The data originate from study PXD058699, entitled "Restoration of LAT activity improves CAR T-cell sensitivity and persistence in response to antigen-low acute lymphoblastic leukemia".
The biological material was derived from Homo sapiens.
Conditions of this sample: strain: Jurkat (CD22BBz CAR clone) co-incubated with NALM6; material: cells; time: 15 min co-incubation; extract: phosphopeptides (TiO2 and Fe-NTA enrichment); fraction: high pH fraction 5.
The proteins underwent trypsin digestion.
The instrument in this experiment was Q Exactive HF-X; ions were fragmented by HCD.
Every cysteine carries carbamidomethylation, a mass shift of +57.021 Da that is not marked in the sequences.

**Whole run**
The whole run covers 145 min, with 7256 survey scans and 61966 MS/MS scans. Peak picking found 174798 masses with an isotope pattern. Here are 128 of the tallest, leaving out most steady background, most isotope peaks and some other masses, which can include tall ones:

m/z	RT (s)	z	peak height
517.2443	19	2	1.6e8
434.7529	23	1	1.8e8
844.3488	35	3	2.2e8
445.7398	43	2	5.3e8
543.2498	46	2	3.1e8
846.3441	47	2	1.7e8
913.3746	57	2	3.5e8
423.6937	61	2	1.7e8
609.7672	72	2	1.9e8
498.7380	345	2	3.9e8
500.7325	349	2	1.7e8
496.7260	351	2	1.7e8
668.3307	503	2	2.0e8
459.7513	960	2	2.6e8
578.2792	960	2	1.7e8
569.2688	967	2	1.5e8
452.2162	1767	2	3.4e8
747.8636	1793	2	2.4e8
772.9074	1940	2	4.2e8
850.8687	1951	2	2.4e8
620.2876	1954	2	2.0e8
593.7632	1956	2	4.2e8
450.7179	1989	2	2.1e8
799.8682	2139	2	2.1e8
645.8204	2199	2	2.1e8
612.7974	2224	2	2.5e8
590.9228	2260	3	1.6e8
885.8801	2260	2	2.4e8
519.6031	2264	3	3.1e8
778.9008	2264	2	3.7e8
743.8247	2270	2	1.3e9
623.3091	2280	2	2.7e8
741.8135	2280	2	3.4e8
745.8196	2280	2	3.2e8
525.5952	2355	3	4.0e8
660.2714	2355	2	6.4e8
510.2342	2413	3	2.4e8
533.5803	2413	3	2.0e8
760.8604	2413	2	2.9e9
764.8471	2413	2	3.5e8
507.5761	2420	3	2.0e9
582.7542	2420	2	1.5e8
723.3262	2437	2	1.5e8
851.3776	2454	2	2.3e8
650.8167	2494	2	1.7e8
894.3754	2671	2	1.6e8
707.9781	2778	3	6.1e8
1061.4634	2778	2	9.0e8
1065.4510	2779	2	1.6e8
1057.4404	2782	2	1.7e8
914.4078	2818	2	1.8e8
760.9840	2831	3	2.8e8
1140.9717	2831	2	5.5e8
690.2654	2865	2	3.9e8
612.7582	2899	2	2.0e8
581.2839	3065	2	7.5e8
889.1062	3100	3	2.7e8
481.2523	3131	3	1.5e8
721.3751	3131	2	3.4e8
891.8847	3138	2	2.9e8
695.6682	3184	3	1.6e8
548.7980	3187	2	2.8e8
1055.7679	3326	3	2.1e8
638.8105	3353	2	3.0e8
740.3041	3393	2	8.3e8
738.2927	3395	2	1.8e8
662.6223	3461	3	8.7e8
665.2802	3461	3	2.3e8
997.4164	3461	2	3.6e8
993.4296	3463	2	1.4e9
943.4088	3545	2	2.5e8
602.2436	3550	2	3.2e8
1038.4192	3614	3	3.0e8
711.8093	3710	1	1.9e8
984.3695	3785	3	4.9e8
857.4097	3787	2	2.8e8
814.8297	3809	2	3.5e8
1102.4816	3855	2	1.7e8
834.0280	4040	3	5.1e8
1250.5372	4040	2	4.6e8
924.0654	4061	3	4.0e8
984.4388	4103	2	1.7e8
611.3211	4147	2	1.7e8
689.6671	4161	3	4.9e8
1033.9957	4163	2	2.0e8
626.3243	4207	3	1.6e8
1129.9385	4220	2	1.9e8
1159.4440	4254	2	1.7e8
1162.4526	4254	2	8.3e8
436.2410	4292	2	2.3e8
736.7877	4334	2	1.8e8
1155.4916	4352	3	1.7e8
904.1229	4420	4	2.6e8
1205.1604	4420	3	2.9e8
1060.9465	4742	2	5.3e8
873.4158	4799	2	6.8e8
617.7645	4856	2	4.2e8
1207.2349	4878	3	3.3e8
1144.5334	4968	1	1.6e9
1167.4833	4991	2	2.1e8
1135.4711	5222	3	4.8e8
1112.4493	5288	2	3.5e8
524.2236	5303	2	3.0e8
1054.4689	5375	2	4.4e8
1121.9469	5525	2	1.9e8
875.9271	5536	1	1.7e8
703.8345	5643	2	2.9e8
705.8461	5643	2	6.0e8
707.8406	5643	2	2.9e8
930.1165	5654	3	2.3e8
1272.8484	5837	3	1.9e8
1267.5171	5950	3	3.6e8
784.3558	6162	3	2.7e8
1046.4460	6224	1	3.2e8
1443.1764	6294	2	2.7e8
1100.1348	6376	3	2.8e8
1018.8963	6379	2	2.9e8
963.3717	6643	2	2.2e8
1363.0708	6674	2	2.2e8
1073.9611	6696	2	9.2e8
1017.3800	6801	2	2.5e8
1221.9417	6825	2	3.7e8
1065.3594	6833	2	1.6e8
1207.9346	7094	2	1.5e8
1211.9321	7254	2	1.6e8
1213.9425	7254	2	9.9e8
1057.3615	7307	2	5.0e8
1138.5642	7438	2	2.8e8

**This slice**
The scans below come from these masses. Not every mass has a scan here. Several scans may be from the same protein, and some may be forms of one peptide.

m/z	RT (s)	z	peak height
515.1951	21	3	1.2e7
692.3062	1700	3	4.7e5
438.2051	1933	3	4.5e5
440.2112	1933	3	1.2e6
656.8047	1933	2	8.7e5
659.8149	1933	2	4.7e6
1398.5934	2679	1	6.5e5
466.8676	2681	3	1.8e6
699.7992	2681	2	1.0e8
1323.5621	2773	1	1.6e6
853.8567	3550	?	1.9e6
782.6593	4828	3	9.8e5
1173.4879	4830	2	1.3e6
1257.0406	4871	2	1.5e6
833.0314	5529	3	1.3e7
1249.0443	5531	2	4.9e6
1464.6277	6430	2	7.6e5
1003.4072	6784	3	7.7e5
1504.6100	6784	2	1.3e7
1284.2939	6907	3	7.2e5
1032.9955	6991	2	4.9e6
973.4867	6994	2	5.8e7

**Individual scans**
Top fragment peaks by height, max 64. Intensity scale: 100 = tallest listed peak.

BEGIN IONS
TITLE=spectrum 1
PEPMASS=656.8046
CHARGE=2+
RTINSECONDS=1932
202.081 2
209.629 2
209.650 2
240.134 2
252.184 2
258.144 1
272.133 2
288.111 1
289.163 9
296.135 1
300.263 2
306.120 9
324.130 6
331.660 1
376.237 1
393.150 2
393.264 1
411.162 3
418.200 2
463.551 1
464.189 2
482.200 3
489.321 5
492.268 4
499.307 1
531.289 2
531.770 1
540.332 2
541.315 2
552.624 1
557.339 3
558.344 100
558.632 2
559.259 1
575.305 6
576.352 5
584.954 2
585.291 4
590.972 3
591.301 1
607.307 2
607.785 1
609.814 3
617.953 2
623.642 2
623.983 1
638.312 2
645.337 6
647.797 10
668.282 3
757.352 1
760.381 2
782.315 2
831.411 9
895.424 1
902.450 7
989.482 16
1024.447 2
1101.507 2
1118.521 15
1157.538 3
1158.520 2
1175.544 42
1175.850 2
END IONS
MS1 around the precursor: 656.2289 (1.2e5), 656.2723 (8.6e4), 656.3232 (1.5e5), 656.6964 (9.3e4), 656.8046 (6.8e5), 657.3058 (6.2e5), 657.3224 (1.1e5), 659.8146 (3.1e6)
Peaks accounted for: 1175.544 -> y10, 989.482 -> y8, 1118.521 -> y9, 647.797 -> prec-18^2+, 831.411 -> y6, 306.120 -> b3-18, 289.163 -> y2, 902.450 -> y7, 324.130 -> b3, 645.337 -> y5, 411.162 -> b4, 1157.538 -> y10-18, 668.282 -> b6, 482.200 -> b5, 1158.520 -> y10-17, 1024.447 -> b9, 531.289 -> y4, 464.189 -> b5-18, 782.315 -> b7, 418.200 -> y3, 272.133 -> y2-17, 393.150 -> b4-18, 1101.507 -> y9-17, 296.135 -> a3
Call: HGESAWNLENR - very high

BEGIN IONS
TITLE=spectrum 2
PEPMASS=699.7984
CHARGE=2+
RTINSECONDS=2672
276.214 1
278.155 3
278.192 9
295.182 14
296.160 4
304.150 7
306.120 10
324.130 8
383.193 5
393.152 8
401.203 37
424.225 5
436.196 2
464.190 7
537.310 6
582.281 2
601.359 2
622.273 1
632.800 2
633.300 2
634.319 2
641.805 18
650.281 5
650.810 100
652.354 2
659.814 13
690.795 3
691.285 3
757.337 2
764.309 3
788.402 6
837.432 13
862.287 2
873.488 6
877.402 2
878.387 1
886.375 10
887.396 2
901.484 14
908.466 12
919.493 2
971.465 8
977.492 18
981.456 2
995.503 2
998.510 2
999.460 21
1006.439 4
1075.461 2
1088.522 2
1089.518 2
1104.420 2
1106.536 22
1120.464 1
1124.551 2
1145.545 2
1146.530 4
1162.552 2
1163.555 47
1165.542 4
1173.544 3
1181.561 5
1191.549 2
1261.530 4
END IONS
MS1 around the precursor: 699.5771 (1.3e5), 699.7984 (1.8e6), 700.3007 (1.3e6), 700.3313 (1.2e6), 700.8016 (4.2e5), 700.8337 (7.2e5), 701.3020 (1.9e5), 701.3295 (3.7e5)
Relative to scan 1, the neutral mass is about 85.99 Da heavier. The peaks in common include that scan's b3. Shifted by that mass: scan 1's y8 to 1075.461, y10 to 1261.530.
Peaks accounted for: 650.810 -> prec-98^2+, 1163.555 -> y10-98, 1106.536 -> y9-98, 977.492 -> y8-98, 295.182 -> y2, 837.432 -> y6, 908.466 -> y7, 306.120 -> b3-18, 393.152 -> b4-98, 324.130 -> b3, 464.190 -> b5-98, 537.310 -> y4, 424.225 -> y3, 1261.530 -> y10, 1006.439 -> b9-98, 278.155 -> y2-17, 690.795 -> prec-18^2+, 764.309 -> b7-98, 691.285 -> prec-17^2+, 862.287 -> b7, 877.402 -> b8-98, 1075.461 -> y8, 634.319 -> y5-17, 582.281 -> y10-98^2+, 1104.420 -> b9
Call: HGES[+79.9663]AWNLENR[+6.0201] - very high

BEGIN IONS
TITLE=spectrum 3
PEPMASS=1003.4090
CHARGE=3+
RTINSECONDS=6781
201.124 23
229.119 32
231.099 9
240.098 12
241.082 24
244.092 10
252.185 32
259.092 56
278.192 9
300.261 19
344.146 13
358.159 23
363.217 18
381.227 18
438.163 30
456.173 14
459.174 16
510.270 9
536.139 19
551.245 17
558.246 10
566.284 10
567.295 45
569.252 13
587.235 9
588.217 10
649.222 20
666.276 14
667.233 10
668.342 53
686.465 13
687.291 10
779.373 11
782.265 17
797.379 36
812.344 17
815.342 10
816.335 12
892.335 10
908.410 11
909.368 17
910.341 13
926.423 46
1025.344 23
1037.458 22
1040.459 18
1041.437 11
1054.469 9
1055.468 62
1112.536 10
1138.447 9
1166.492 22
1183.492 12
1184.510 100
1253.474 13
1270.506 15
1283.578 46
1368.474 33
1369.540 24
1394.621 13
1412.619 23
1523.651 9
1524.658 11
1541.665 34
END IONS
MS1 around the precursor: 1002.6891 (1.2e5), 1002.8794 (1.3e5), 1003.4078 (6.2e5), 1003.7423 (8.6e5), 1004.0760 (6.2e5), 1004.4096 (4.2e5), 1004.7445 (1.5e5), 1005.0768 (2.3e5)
Peaks accounted for: 1184.510 -> y10, 1055.468 -> y9, 259.092 -> int EE, 668.342 -> y6, 1283.578 -> y11, 926.423 -> y8, 567.295 -> y5, 797.379 -> y7, 1541.665 -> y13, 1368.474 -> b11, 252.185 -> y2, 229.119 -> int LD, 241.082 -> b2-17, 358.159 -> int ELD, 201.124 -> int LD-28, 1412.619 -> y12, 1025.344 -> b8, 1166.492 -> y10-18, 1037.458 -> y9-18, 649.222 -> b5-18, 536.139 -> b4-18, 381.227 -> y3, 1040.459 -> b9-98, 363.217 -> y3-18, 782.265 -> b6, 812.344 -> b7-98, 459.174 -> int DLDD, 1270.506 -> b11-98, 456.173 -> b4-98, 1394.621 -> y12-18, 344.146 -> int DLD, 569.252 -> b5-98, 240.098 -> b2-18, 908.410 -> y8-18, 1524.658 -> y13-18 isotope, 779.373 -> y7-18, 1041.437 -> y18-17^2+, 667.233 -> b5, 244.092 -> int DQ, 1523.651 -> y13-18, 510.270 -> y4, 231.099 -> int ET
Call: EQS[+79.9663]ELDQDLDDVEEVEEEETGEETK[+4.0251] - very high

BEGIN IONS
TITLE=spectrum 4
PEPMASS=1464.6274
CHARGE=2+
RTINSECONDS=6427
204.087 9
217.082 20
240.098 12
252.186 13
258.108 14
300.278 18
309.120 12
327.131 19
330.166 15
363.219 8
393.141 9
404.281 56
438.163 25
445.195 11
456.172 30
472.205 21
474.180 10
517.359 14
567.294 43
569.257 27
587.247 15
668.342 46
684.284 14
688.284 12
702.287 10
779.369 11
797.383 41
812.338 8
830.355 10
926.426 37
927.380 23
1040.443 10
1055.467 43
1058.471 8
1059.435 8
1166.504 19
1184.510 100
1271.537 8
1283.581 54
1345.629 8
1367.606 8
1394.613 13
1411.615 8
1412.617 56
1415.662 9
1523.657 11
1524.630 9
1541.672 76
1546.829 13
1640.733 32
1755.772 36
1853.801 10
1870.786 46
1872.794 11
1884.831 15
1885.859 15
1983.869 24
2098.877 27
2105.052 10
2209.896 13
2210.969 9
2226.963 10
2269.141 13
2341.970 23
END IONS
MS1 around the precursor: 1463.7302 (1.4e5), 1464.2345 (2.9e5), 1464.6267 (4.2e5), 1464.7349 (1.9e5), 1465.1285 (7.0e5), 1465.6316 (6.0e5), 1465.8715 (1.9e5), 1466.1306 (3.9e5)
Against scan 3, the neutral mass is about 79.96 Da lighter. The peaks in common include scan 3's y6, y7, y8, y9, y10, y11, y12 and y13. Moved by the same mass: that scan's b6 to 702.287.
Peaks accounted for: 1184.510 -> y10, 1541.672 -> y13, 1412.617 -> y12, 1283.581 -> y11, 668.342 -> y6, 1870.786 -> y16, 567.294 -> y5, 1055.467 -> y9, 797.383 -> y7, 926.426 -> y8, 1755.772 -> y15, 1640.733 -> y14, 456.172 -> b4-18, 2098.877 -> y18, 569.257 -> b5-18, 1983.869 -> y17, 2341.970 -> y20, 927.380 -> b8-18, 472.205 -> int LDQD, 217.082 -> int SE, 1166.504 -> y10-18, 327.131 -> b3-18, 330.166 -> int SEL, 684.284 -> b6-18, 258.108 -> b2, 1394.613 -> y12-18, 252.186 -> y2, 2209.896 -> y19-17, 240.098 -> b2-18, 1523.657 -> y13-18, 779.369 -> y7-18, 445.195 -> int SELD, 702.287 -> b6, 830.355 -> b7, 2226.963 -> y19, 474.180 -> b4, 1040.443 -> b9-18, 1524.630 -> y13-17, 363.219 -> y3-18, 1058.471 -> b9, 812.338 -> b7-18
Call: EQSELDQDLDDVEEVEEEETGEETK[+4.0251] - very high

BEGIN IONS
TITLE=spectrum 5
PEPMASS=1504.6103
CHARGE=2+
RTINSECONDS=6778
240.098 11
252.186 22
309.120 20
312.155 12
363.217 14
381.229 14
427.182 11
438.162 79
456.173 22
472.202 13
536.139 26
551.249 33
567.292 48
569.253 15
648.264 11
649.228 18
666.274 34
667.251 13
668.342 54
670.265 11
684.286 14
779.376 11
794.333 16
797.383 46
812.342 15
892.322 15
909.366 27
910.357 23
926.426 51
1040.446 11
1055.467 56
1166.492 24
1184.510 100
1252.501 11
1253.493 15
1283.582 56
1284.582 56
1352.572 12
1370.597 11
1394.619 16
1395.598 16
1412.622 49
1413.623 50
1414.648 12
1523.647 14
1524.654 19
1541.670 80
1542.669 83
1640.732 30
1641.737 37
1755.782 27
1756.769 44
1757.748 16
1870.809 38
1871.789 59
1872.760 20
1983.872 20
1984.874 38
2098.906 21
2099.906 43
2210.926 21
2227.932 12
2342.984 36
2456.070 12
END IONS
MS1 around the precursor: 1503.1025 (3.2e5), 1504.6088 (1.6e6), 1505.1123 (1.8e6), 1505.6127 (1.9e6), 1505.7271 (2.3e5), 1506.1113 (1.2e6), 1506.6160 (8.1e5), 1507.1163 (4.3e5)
Same neutral mass as scan 3, in a different charge state and at about the same time. Shared peaks include scan 3's y6, y7, y8, y9, y10, y11, y12 and y13.
Peaks accounted for: 1184.510 -> y10, 1542.669 -> y13 isotope, 1541.670 -> y13, 1284.582 -> y11 isotope, 1055.467 -> y9, 1283.582 -> y11, 668.342 -> y6, 926.426 -> y8, 1413.623 -> y12 isotope, 1412.622 -> y12, 567.292 -> y5, 797.383 -> y7, 2099.906 -> y18 isotope, 1984.874 -> y17 isotope, 1641.737 -> y14 isotope, 1640.732 -> y14, 536.139 -> b4-18, 1166.492 -> y10-18, 252.186 -> y2, 456.173 -> b4-98, 2098.906 -> y18, 1983.872 -> y17, 1524.654 -> y13-17, 649.228 -> b5-18, 1395.598 -> y12-17, 1394.619 -> y12-18, 812.342 -> b7-98, 569.253 -> b5-98, 381.229 -> y3, 1523.647 -> y13-18, 684.286 -> b6-98, 363.217 -> y3-18, 472.202 -> int LDQD, 1040.446 -> b9-98, 779.376 -> y7-18, 240.098 -> b2-18
Call: EQS[+79.9663]ELDQDLDDVEEVEEEETGEETK[+4.0251] - very high

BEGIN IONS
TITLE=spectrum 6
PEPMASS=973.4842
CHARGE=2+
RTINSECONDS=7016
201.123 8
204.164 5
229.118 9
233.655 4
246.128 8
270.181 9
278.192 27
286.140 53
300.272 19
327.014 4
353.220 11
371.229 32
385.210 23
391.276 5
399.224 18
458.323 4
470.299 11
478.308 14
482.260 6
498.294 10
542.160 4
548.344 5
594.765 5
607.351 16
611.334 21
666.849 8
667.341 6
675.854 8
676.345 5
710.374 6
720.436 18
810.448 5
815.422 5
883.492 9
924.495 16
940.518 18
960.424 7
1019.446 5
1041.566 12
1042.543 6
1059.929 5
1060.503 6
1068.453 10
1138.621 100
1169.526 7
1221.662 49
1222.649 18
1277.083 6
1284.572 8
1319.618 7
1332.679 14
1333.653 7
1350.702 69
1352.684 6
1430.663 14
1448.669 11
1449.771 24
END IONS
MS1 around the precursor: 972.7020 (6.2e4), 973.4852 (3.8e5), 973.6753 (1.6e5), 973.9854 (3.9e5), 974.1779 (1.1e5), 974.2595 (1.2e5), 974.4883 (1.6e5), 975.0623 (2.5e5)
Peaks accounted for: 1138.621 -> y10, 1350.702 -> y12-98, 286.140 -> b3, 1221.662 -> y11-98, 371.229 -> a4, 278.192 -> y2, 1449.771 -> y13-98, 385.210 -> int DGLV, 611.334 -> y11-98^2+, 940.518 -> y8, 399.224 -> b4, 720.436 -> y6, 607.351 -> y5, 924.495 -> prec-98^2+, 1430.663 -> y12-18, 478.308 -> y4, 1041.566 -> y9, 1448.669 -> y12, 470.299 -> a5, 498.294 -> b5, 883.492 -> y7, 229.118 -> b2, 270.181 -> int GLV, 675.854 -> y12-98^2+, 201.123 -> a2, 710.374 -> b7-98, 810.448 -> y15-98^2+, 391.276 -> y3
Call: LDGLVET[+79.9663]PTGYIESLPR[+6.0201] - very high

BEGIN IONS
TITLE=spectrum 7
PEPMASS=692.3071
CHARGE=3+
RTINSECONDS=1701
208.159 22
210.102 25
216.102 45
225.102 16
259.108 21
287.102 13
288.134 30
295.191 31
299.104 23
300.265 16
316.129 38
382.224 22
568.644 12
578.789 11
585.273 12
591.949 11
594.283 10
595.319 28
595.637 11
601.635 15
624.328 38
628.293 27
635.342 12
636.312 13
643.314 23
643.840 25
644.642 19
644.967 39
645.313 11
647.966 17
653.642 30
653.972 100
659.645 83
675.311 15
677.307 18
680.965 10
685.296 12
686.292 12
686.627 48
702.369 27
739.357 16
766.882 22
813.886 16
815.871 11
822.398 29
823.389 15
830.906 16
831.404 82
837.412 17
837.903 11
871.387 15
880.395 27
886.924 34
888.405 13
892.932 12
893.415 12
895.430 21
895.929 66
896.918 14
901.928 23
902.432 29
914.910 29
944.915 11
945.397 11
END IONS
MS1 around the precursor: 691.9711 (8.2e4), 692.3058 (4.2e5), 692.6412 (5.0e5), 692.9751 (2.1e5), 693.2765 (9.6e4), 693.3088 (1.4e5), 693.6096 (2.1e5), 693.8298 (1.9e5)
Peaks accounted for: 659.645 -> prec-98^3+, 831.404 -> y14-98^2+, 895.929 -> y15-98^2+, 686.627 -> prec-17^3+, 624.328 -> y6, 316.129 -> b2, 295.191 -> y3, 288.134 -> a2, 880.395 -> y14^2+, 702.369 -> y12-98^2+, 382.224 -> y4, 766.882 -> y13-98^2+, 208.159 -> y2, 677.307 -> b10-98^2+, 739.357 -> y7, 871.387 -> y14-18^2+, 685.296 -> y11^2+, 578.789 -> y10-98^2+, 944.915 -> y15^2+, 815.871 -> y13^2+
Call: WEEEK[+4.0251]DR[+6.0201]WS[+79.9663]DNQSSGK[+4.0251] - very high

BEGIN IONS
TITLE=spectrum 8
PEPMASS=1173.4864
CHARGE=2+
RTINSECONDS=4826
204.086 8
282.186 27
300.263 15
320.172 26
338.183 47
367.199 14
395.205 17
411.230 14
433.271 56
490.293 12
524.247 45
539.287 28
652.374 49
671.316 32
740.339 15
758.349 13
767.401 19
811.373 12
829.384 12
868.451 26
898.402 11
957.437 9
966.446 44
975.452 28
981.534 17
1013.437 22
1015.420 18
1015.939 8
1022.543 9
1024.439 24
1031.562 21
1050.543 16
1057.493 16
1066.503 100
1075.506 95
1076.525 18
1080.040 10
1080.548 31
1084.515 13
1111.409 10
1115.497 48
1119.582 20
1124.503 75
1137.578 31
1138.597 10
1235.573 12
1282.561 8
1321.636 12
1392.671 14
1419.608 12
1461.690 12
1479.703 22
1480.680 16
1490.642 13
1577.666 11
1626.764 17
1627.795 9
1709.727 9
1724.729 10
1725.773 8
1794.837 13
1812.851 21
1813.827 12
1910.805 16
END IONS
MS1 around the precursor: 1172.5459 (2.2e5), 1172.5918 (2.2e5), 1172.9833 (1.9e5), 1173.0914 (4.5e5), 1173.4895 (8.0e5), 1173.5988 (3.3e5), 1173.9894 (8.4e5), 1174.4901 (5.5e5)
Peaks accounted for: 1124.503 -> prec-98^2+, 652.374 -> y5, 338.183 -> b3, 524.247 -> b5, 671.316 -> b6, 1137.578 -> y10-98, 539.287 -> y4, 282.186 -> y2, 320.172 -> b3-18, 868.451 -> y7, 1024.439 -> y18-98^2+, 1013.437 -> b10-98, 767.401 -> y6, 981.534 -> y8, 395.205 -> b4, 1910.805 -> y17-98, 740.339 -> b7-18, 411.230 -> y3, 1490.642 -> y13-98, 758.349 -> b7, 811.373 -> b8-18, 829.384 -> b8, 1419.608 -> y12-98, 1235.573 -> y10, 898.402 -> b9-98, 1111.409 -> b10
Call: SLHGEFSAS[+79.9663]DSS[+79.9663]LTDIQETR[+6.0201] - high; alternatively SLHGEFSAS[+79.9663]DS[+79.9663]SLTDIQETR[+6.0201] - very low
Localization is not certain.

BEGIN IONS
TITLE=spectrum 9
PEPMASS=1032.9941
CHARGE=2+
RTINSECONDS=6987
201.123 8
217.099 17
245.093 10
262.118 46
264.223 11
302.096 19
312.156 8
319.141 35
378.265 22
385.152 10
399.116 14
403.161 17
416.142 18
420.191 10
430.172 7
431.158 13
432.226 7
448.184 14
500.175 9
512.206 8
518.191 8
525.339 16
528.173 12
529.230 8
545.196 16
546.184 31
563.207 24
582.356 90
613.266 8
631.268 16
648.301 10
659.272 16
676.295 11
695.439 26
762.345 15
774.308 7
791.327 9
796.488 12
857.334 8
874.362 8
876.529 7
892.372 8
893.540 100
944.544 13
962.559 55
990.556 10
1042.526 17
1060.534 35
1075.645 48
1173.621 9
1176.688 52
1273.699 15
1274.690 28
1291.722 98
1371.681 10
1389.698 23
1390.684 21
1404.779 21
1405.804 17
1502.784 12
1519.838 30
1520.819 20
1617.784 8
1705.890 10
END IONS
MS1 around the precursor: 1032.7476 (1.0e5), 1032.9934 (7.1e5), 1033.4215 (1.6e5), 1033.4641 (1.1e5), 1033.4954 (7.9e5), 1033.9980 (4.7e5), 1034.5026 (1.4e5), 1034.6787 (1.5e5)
Peaks accounted for: 893.540 -> y8, 1291.722 -> y12-98, 582.356 -> y5, 962.559 -> y9-98, 1176.688 -> y11-98, 1075.645 -> y10-98, 262.118 -> b2, 319.141 -> b3, 1060.534 -> y9, 546.184 -> b5-17, 1519.838 -> y14-98, 695.439 -> y6, 563.207 -> b5, 1389.698 -> y12, 378.265 -> y3, 302.096 -> int GED, 416.142 -> int NGED, 1042.526 -> y9-18, 659.272 -> b6-17, 545.196 -> b5-18, 525.339 -> y4, 448.184 -> b4, 431.158 -> b4-17, 796.488 -> y7, 1502.784 -> y13, 264.223 -> y2, 676.295 -> b6, 1371.681 -> y12-18, 245.093 -> b2-17, 420.191 -> a4, 648.301 -> a6, 1705.890 -> y16-98, 791.327 -> b7, 1173.621 -> y10, 874.362 -> b8-18, 892.372 -> b8, 430.172 -> b4-18, 432.226 -> int LGFN
Call: FNGEDIDTIS[+79.9663]PTLGFNIK[+4.0251] - very high

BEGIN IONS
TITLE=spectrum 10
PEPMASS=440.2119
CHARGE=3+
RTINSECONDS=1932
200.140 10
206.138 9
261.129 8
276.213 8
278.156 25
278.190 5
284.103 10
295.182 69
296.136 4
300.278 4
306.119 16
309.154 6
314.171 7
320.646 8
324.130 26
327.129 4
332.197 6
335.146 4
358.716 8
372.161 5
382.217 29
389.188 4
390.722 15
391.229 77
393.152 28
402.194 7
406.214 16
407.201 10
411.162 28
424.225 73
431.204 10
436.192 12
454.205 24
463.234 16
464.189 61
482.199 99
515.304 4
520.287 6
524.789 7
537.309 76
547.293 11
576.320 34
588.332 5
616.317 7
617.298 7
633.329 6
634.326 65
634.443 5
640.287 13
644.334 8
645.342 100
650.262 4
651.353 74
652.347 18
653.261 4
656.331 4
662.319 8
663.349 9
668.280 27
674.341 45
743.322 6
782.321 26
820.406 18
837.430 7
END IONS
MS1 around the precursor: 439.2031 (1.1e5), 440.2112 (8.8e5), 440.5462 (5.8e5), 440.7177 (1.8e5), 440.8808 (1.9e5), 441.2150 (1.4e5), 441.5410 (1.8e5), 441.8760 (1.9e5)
Compared with scan 1, the neutral mass is about 6.02 Da heavier. The peaks in common include scan 1's b3, b4, b5, b6 and b7. Moved by the same mass: that scan's y2 to 295.182, y3 to 424.225, y4 to 537.309, y5 to 651.353, y6 to 837.430.
Peaks accounted for: 482.199 -> b5, 537.309 -> y4, 651.353 -> y5, 424.225 -> y3, 295.182 -> y2, 634.326 -> y5-17, 464.189 -> b5-18, 393.152 -> b4-18, 411.162 -> b4, 668.280 -> b6, 782.321 -> b7, 324.130 -> b3, 278.156 -> y2-17, 454.205 -> a5, 820.406 -> y6-17, 306.119 -> b3-18, 406.214 -> y3-18, 640.287 -> a6, 407.201 -> y3-17, 837.430 -> y6, 520.287 -> y4-17, 296.136 -> a3, 650.262 -> b6-18
Call: HGESAWNLENR[+6.0201] - very high

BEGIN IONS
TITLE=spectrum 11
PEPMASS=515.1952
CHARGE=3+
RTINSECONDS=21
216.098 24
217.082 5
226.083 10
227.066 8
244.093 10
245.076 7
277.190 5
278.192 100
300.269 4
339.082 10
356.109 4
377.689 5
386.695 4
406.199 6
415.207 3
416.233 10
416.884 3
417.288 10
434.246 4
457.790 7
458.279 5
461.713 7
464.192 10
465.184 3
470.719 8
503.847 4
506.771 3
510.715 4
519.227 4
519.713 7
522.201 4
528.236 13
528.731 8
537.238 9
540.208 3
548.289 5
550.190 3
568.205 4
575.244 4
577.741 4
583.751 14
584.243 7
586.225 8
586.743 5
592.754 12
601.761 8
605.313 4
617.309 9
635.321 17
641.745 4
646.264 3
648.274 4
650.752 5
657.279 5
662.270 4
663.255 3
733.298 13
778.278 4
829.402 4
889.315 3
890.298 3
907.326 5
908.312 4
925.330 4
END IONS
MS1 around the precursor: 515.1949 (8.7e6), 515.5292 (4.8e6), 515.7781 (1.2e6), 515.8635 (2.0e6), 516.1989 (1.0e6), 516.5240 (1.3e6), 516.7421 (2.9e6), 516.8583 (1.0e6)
Peaks accounted for: none made
Call: unidentified

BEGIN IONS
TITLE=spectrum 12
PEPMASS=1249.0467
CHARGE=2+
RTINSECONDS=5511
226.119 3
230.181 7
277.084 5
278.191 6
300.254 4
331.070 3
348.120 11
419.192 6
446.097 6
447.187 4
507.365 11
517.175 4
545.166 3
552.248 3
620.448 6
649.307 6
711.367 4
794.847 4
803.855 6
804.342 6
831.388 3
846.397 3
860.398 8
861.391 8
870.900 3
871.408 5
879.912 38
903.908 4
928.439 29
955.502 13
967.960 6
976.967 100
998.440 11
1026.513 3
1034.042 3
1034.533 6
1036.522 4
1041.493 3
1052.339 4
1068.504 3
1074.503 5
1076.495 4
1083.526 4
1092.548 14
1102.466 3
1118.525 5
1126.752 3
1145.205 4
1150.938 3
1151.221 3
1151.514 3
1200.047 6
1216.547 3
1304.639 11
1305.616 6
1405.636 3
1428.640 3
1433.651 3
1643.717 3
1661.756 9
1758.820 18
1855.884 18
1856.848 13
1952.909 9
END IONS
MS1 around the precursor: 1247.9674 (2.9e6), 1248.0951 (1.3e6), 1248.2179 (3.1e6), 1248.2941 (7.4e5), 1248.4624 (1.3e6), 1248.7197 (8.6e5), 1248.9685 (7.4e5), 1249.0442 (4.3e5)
Peaks accounted for: 976.967 -> y17^2+, 879.912 -> y15^2+, 928.439 -> y16^2+, 1855.884 -> y16, 1758.820 -> y15, 1092.548 -> y9, 348.120 -> b3-98, 1304.639 -> y11, 1952.909 -> y17, 1661.756 -> y14, 649.307 -> int PPPPME, 1200.047 -> prec-98^2+, 967.960 -> y17-18^2+, 446.097 -> b3, 871.408 -> y15-17^2+, 447.187 -> b4-98, 711.367 -> y6, 331.070 -> b2, 831.388 -> y14^2+, 552.248 -> int PPPME, 545.166 -> b4, 870.900 -> y15-18^2+
Call: S[+79.9663]YDVPPPPMEPDHPFYSNISK - very high

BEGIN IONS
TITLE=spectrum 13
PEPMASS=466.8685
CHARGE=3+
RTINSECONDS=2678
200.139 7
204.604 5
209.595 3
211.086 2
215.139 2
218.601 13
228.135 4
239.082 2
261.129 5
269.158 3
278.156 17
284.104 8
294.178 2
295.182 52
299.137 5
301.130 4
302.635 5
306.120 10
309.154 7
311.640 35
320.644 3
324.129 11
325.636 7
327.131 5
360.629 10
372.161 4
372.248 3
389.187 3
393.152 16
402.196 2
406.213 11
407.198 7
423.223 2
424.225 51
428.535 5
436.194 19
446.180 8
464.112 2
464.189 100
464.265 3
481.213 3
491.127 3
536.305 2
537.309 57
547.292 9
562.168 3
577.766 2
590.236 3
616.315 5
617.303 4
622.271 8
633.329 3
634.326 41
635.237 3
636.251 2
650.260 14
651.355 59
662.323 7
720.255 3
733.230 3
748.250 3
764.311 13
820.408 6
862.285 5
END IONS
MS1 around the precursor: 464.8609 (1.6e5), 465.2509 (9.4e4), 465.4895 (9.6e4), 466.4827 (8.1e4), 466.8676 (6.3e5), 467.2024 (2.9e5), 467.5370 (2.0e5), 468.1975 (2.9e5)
Same neutral mass as scan 2, at another charge and at about the same time. The peaks in common include that scan's b3, b7, y2, y3 and y4.
Peaks accounted for: 464.189 -> b5-98, 651.355 -> y5, 537.309 -> y4, 295.182 -> y2, 424.225 -> y3, 634.326 -> y5-17, 278.156 -> y2-17, 393.152 -> b4-98, 650.260 -> b6-98, 764.311 -> b7-98, 406.213 -> y3-18, 324.129 -> b3, 306.120 -> b3-18, 622.271 -> y10-18^2+, 200.139 -> int NL-28, 407.198 -> y3-17, 325.636 -> b6-98^2+, 820.408 -> y6-17, 862.285 -> b7, 228.135 -> int NL, 301.130 -> int WN, 720.255 -> a6, 562.168 -> b5, 633.329 -> y5-18, 269.158 -> y4^2+, 748.250 -> b6, 491.127 -> b4
Call: HGES[+79.9663]AWNLENR[+6.0201] - very high

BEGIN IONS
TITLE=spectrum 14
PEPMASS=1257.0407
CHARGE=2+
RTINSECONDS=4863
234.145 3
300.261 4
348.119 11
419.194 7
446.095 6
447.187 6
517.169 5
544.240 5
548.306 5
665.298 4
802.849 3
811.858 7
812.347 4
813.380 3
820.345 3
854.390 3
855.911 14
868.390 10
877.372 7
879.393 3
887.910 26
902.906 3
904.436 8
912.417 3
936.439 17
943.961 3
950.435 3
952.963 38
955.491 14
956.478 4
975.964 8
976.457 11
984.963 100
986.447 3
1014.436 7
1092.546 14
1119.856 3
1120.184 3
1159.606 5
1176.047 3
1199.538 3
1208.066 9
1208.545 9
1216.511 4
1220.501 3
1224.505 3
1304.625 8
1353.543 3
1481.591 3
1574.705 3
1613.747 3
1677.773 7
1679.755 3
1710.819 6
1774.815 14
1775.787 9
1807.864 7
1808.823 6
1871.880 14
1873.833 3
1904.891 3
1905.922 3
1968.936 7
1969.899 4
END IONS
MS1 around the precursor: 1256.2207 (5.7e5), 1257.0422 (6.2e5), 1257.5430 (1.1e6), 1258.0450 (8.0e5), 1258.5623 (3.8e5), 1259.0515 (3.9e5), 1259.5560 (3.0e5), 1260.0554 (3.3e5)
Against scan 12, the neutral mass is about 15.99 Da heavier. Shared peaks include that scan's b3, y9 and y11. Moved by the same mass, divided by the ion's charge: scan 12's y14 to 1677.773, y15 to 1774.815, y15^2+ to 887.910, y16 to 1871.880, y16^2+ to 936.439.
Peaks accounted for: 984.963 -> y17^2+, 952.963 -> y17-64^2+, 887.910 -> y15^2+, 936.439 -> y16^2+, 1871.880 -> y16, 1774.815 -> y15, 855.911 -> y15-64^2+, 955.491 -> y8, 1092.546 -> y9, 976.457 -> y17-17^2+, 348.119 -> b3-98, 1208.545 -> b11-98, 1208.066 -> prec-98^2+, 975.964 -> y17-18^2+, 1304.625 -> y11, 904.436 -> y16-64^2+, 1807.864 -> y16-64, 1968.936 -> y17, 1677.773 -> y14, 447.187 -> b4-98, 1710.819 -> y15-64, 446.095 -> b3, 544.240 -> b5-98, 548.306 -> y5, 665.298 -> int PPPPM[+15.9949]E, 234.145 -> y2, 879.393 -> y15-17^2+
Call: S[+79.9663]YDVPPPPM[+15.9949]EPDHPFYSNISK - very high

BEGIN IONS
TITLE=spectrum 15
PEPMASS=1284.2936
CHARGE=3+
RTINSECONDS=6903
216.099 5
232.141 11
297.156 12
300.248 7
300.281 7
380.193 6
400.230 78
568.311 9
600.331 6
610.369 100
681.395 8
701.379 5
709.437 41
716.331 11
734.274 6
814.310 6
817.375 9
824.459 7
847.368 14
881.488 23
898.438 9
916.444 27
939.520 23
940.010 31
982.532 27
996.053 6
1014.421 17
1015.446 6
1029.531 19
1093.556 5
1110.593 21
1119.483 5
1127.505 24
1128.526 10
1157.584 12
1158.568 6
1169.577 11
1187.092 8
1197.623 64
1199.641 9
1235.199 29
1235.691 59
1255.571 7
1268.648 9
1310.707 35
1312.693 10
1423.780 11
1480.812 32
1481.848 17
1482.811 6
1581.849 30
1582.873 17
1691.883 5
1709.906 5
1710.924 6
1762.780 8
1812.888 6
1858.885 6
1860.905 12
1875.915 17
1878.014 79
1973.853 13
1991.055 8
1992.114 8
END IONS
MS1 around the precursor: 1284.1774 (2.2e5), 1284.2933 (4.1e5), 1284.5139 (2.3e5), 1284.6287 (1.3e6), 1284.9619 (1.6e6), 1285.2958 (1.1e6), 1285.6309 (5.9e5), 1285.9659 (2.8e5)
Peaks accounted for: 610.369 -> y6, 1878.014 -> y19, 400.230 -> y4, 1197.623 -> y12, 709.437 -> y7, 1310.707 -> y13, 1480.812 -> y15, 1581.849 -> y16, 916.444 -> b8-98, 982.532 -> y10, 1127.505 -> b9, 939.520 -> y19^2+, 881.488 -> y9, 1110.593 -> y11, 1029.531 -> b9-98, 1014.421 -> b8, 1973.853 -> b16, 1157.584 -> b10-98, 297.156 -> int PAQ, 716.331 -> b6-98, 1423.780 -> y14, 232.141 -> y2, 568.311 -> int PAQTGL, 817.375 -> b7-98, 1762.780 -> b15-98, 824.459 -> y8, 1255.571 -> b10, 1710.924 -> y17 isotope, 1812.888 -> y34-98^2+, 814.310 -> b6, 996.053 -> y20^2+, 1709.906 -> y17, 1093.556 -> y11-17, 1691.883 -> y17-18, 216.099 -> int SQ
Call: KS[+79.9663]M[+15.9949]EELTVIQCTSQELPAQTGLLSQTGDVPLPAGR - very high

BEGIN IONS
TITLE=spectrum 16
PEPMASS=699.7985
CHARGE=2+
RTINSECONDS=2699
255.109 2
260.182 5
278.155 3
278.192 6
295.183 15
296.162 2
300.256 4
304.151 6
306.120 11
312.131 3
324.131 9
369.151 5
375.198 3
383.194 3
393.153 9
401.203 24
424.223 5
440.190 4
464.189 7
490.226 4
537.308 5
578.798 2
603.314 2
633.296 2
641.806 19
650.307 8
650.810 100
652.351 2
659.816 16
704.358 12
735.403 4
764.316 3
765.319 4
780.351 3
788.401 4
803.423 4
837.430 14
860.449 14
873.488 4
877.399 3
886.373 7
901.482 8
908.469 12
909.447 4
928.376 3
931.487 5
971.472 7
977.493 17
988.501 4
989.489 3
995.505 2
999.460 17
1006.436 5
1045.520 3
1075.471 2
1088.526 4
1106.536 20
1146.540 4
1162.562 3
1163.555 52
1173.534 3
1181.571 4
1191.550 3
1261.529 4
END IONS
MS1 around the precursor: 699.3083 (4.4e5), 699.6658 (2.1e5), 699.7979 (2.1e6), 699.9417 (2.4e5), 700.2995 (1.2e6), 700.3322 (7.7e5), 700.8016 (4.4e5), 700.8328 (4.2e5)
Same precursor as scan 2 and at about the same time. The peaks in common include scan 2's b3, y2, y3, y4, y6, y7, y8 and y10.
Peaks accounted for: 650.810 -> prec-98^2+, 1163.555 -> y10-98, 1106.536 -> y9-98, 977.493 -> y8-98, 295.183 -> y2, 837.430 -> y6, 908.469 -> y7, 306.120 -> b3-18, 324.131 -> b3, 393.153 -> b4-98, 464.189 -> b5-98, 1006.436 -> b9-98, 537.308 -> y4, 424.223 -> y3, 1261.529 -> y10, 764.316 -> b7-98, 278.155 -> y2-17, 877.399 -> b8-98, 1075.471 -> y8
Call: HGES[+79.9663]AWNLENR[+6.0201] - very high

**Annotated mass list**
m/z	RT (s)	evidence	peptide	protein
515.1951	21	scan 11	unknown	-
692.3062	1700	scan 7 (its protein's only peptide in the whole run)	WEEEK[+4.0251]DR[+6.0201]WS[+79.9663]DNQSSGK[+4.0251]	DROSHA (rests on one peptide)
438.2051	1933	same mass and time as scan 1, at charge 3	HGESAWNLENR	PGAM1
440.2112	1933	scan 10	HGESAWNLENR[+6.0201]	PGAM1
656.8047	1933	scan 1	HGESAWNLENR	PGAM1
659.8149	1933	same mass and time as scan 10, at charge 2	HGESAWNLENR[+6.0201]	PGAM1
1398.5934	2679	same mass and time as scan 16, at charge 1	HGES[+79.9663]AWNLENR[+6.0201]	PGAM1
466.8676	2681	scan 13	HGES[+79.9663]AWNLENR[+6.0201]	PGAM1
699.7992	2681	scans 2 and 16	HGES[+79.9663]AWNLENR[+6.0201]	PGAM1
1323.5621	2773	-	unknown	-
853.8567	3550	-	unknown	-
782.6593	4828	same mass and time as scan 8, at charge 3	SLHGEFSAS[+79.9663]DSS[+79.9663]LTDIQETR[+6.0201] (site uncertain)	SIPA1L1
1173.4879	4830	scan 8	SLHGEFSAS[+79.9663]DSS[+79.9663]LTDIQETR[+6.0201] (site uncertain)	SIPA1L1
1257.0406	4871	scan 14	S[+79.9663]YDVPPPPM[+15.9949]EPDHPFYSNISK	PGAM1 (or a close relative)
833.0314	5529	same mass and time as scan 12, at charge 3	S[+79.9663]YDVPPPPMEPDHPFYSNISK	PGAM1 (or a close relative)
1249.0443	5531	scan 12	S[+79.9663]YDVPPPPMEPDHPFYSNISK	PGAM1 (or a close relative)
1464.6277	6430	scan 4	EQSELDQDLDDVEEVEEEETGEETK[+4.0251]	NAP1L1
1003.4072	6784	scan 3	EQS[+79.9663]ELDQDLDDVEEVEEEETGEETK[+4.0251]	NAP1L1
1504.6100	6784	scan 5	EQS[+79.9663]ELDQDLDDVEEVEEEETGEETK[+4.0251]	NAP1L1
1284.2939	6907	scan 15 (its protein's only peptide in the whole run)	KS[+79.9663]M[+15.9949]EELTVIQCTSQELPAQTGLLSQTGDVPLPAGR	Uncharacterized protein FLJ45252 (Q6ZSR9) (rests on one peptide)
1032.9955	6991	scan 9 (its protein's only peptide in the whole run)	FNGEDIDTIS[+79.9663]PTLGFNIK[+4.0251]	ARL2 (rests on one peptide)
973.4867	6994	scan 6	LDGLVET[+79.9663]PTGYIESLPR[+6.0201]	NAP1L1

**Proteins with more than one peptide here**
- Scans 1, 2, 10, 12, 13, 14 and 16: 2 peptides of Phosphoglycerate mutase 1 (PGAM1, P18669). These scans cover residues 11-21 and 118-138 of its 254 residues. 1 of the peptides could also come from a close relative.
- Scans 3, 4, 5 and 6: 2 peptides of Nucleosome assembly protein 1-like 1 (NAP1L1, P55209). These scans cover residues 8-32 and 56-72 of its 391 residues.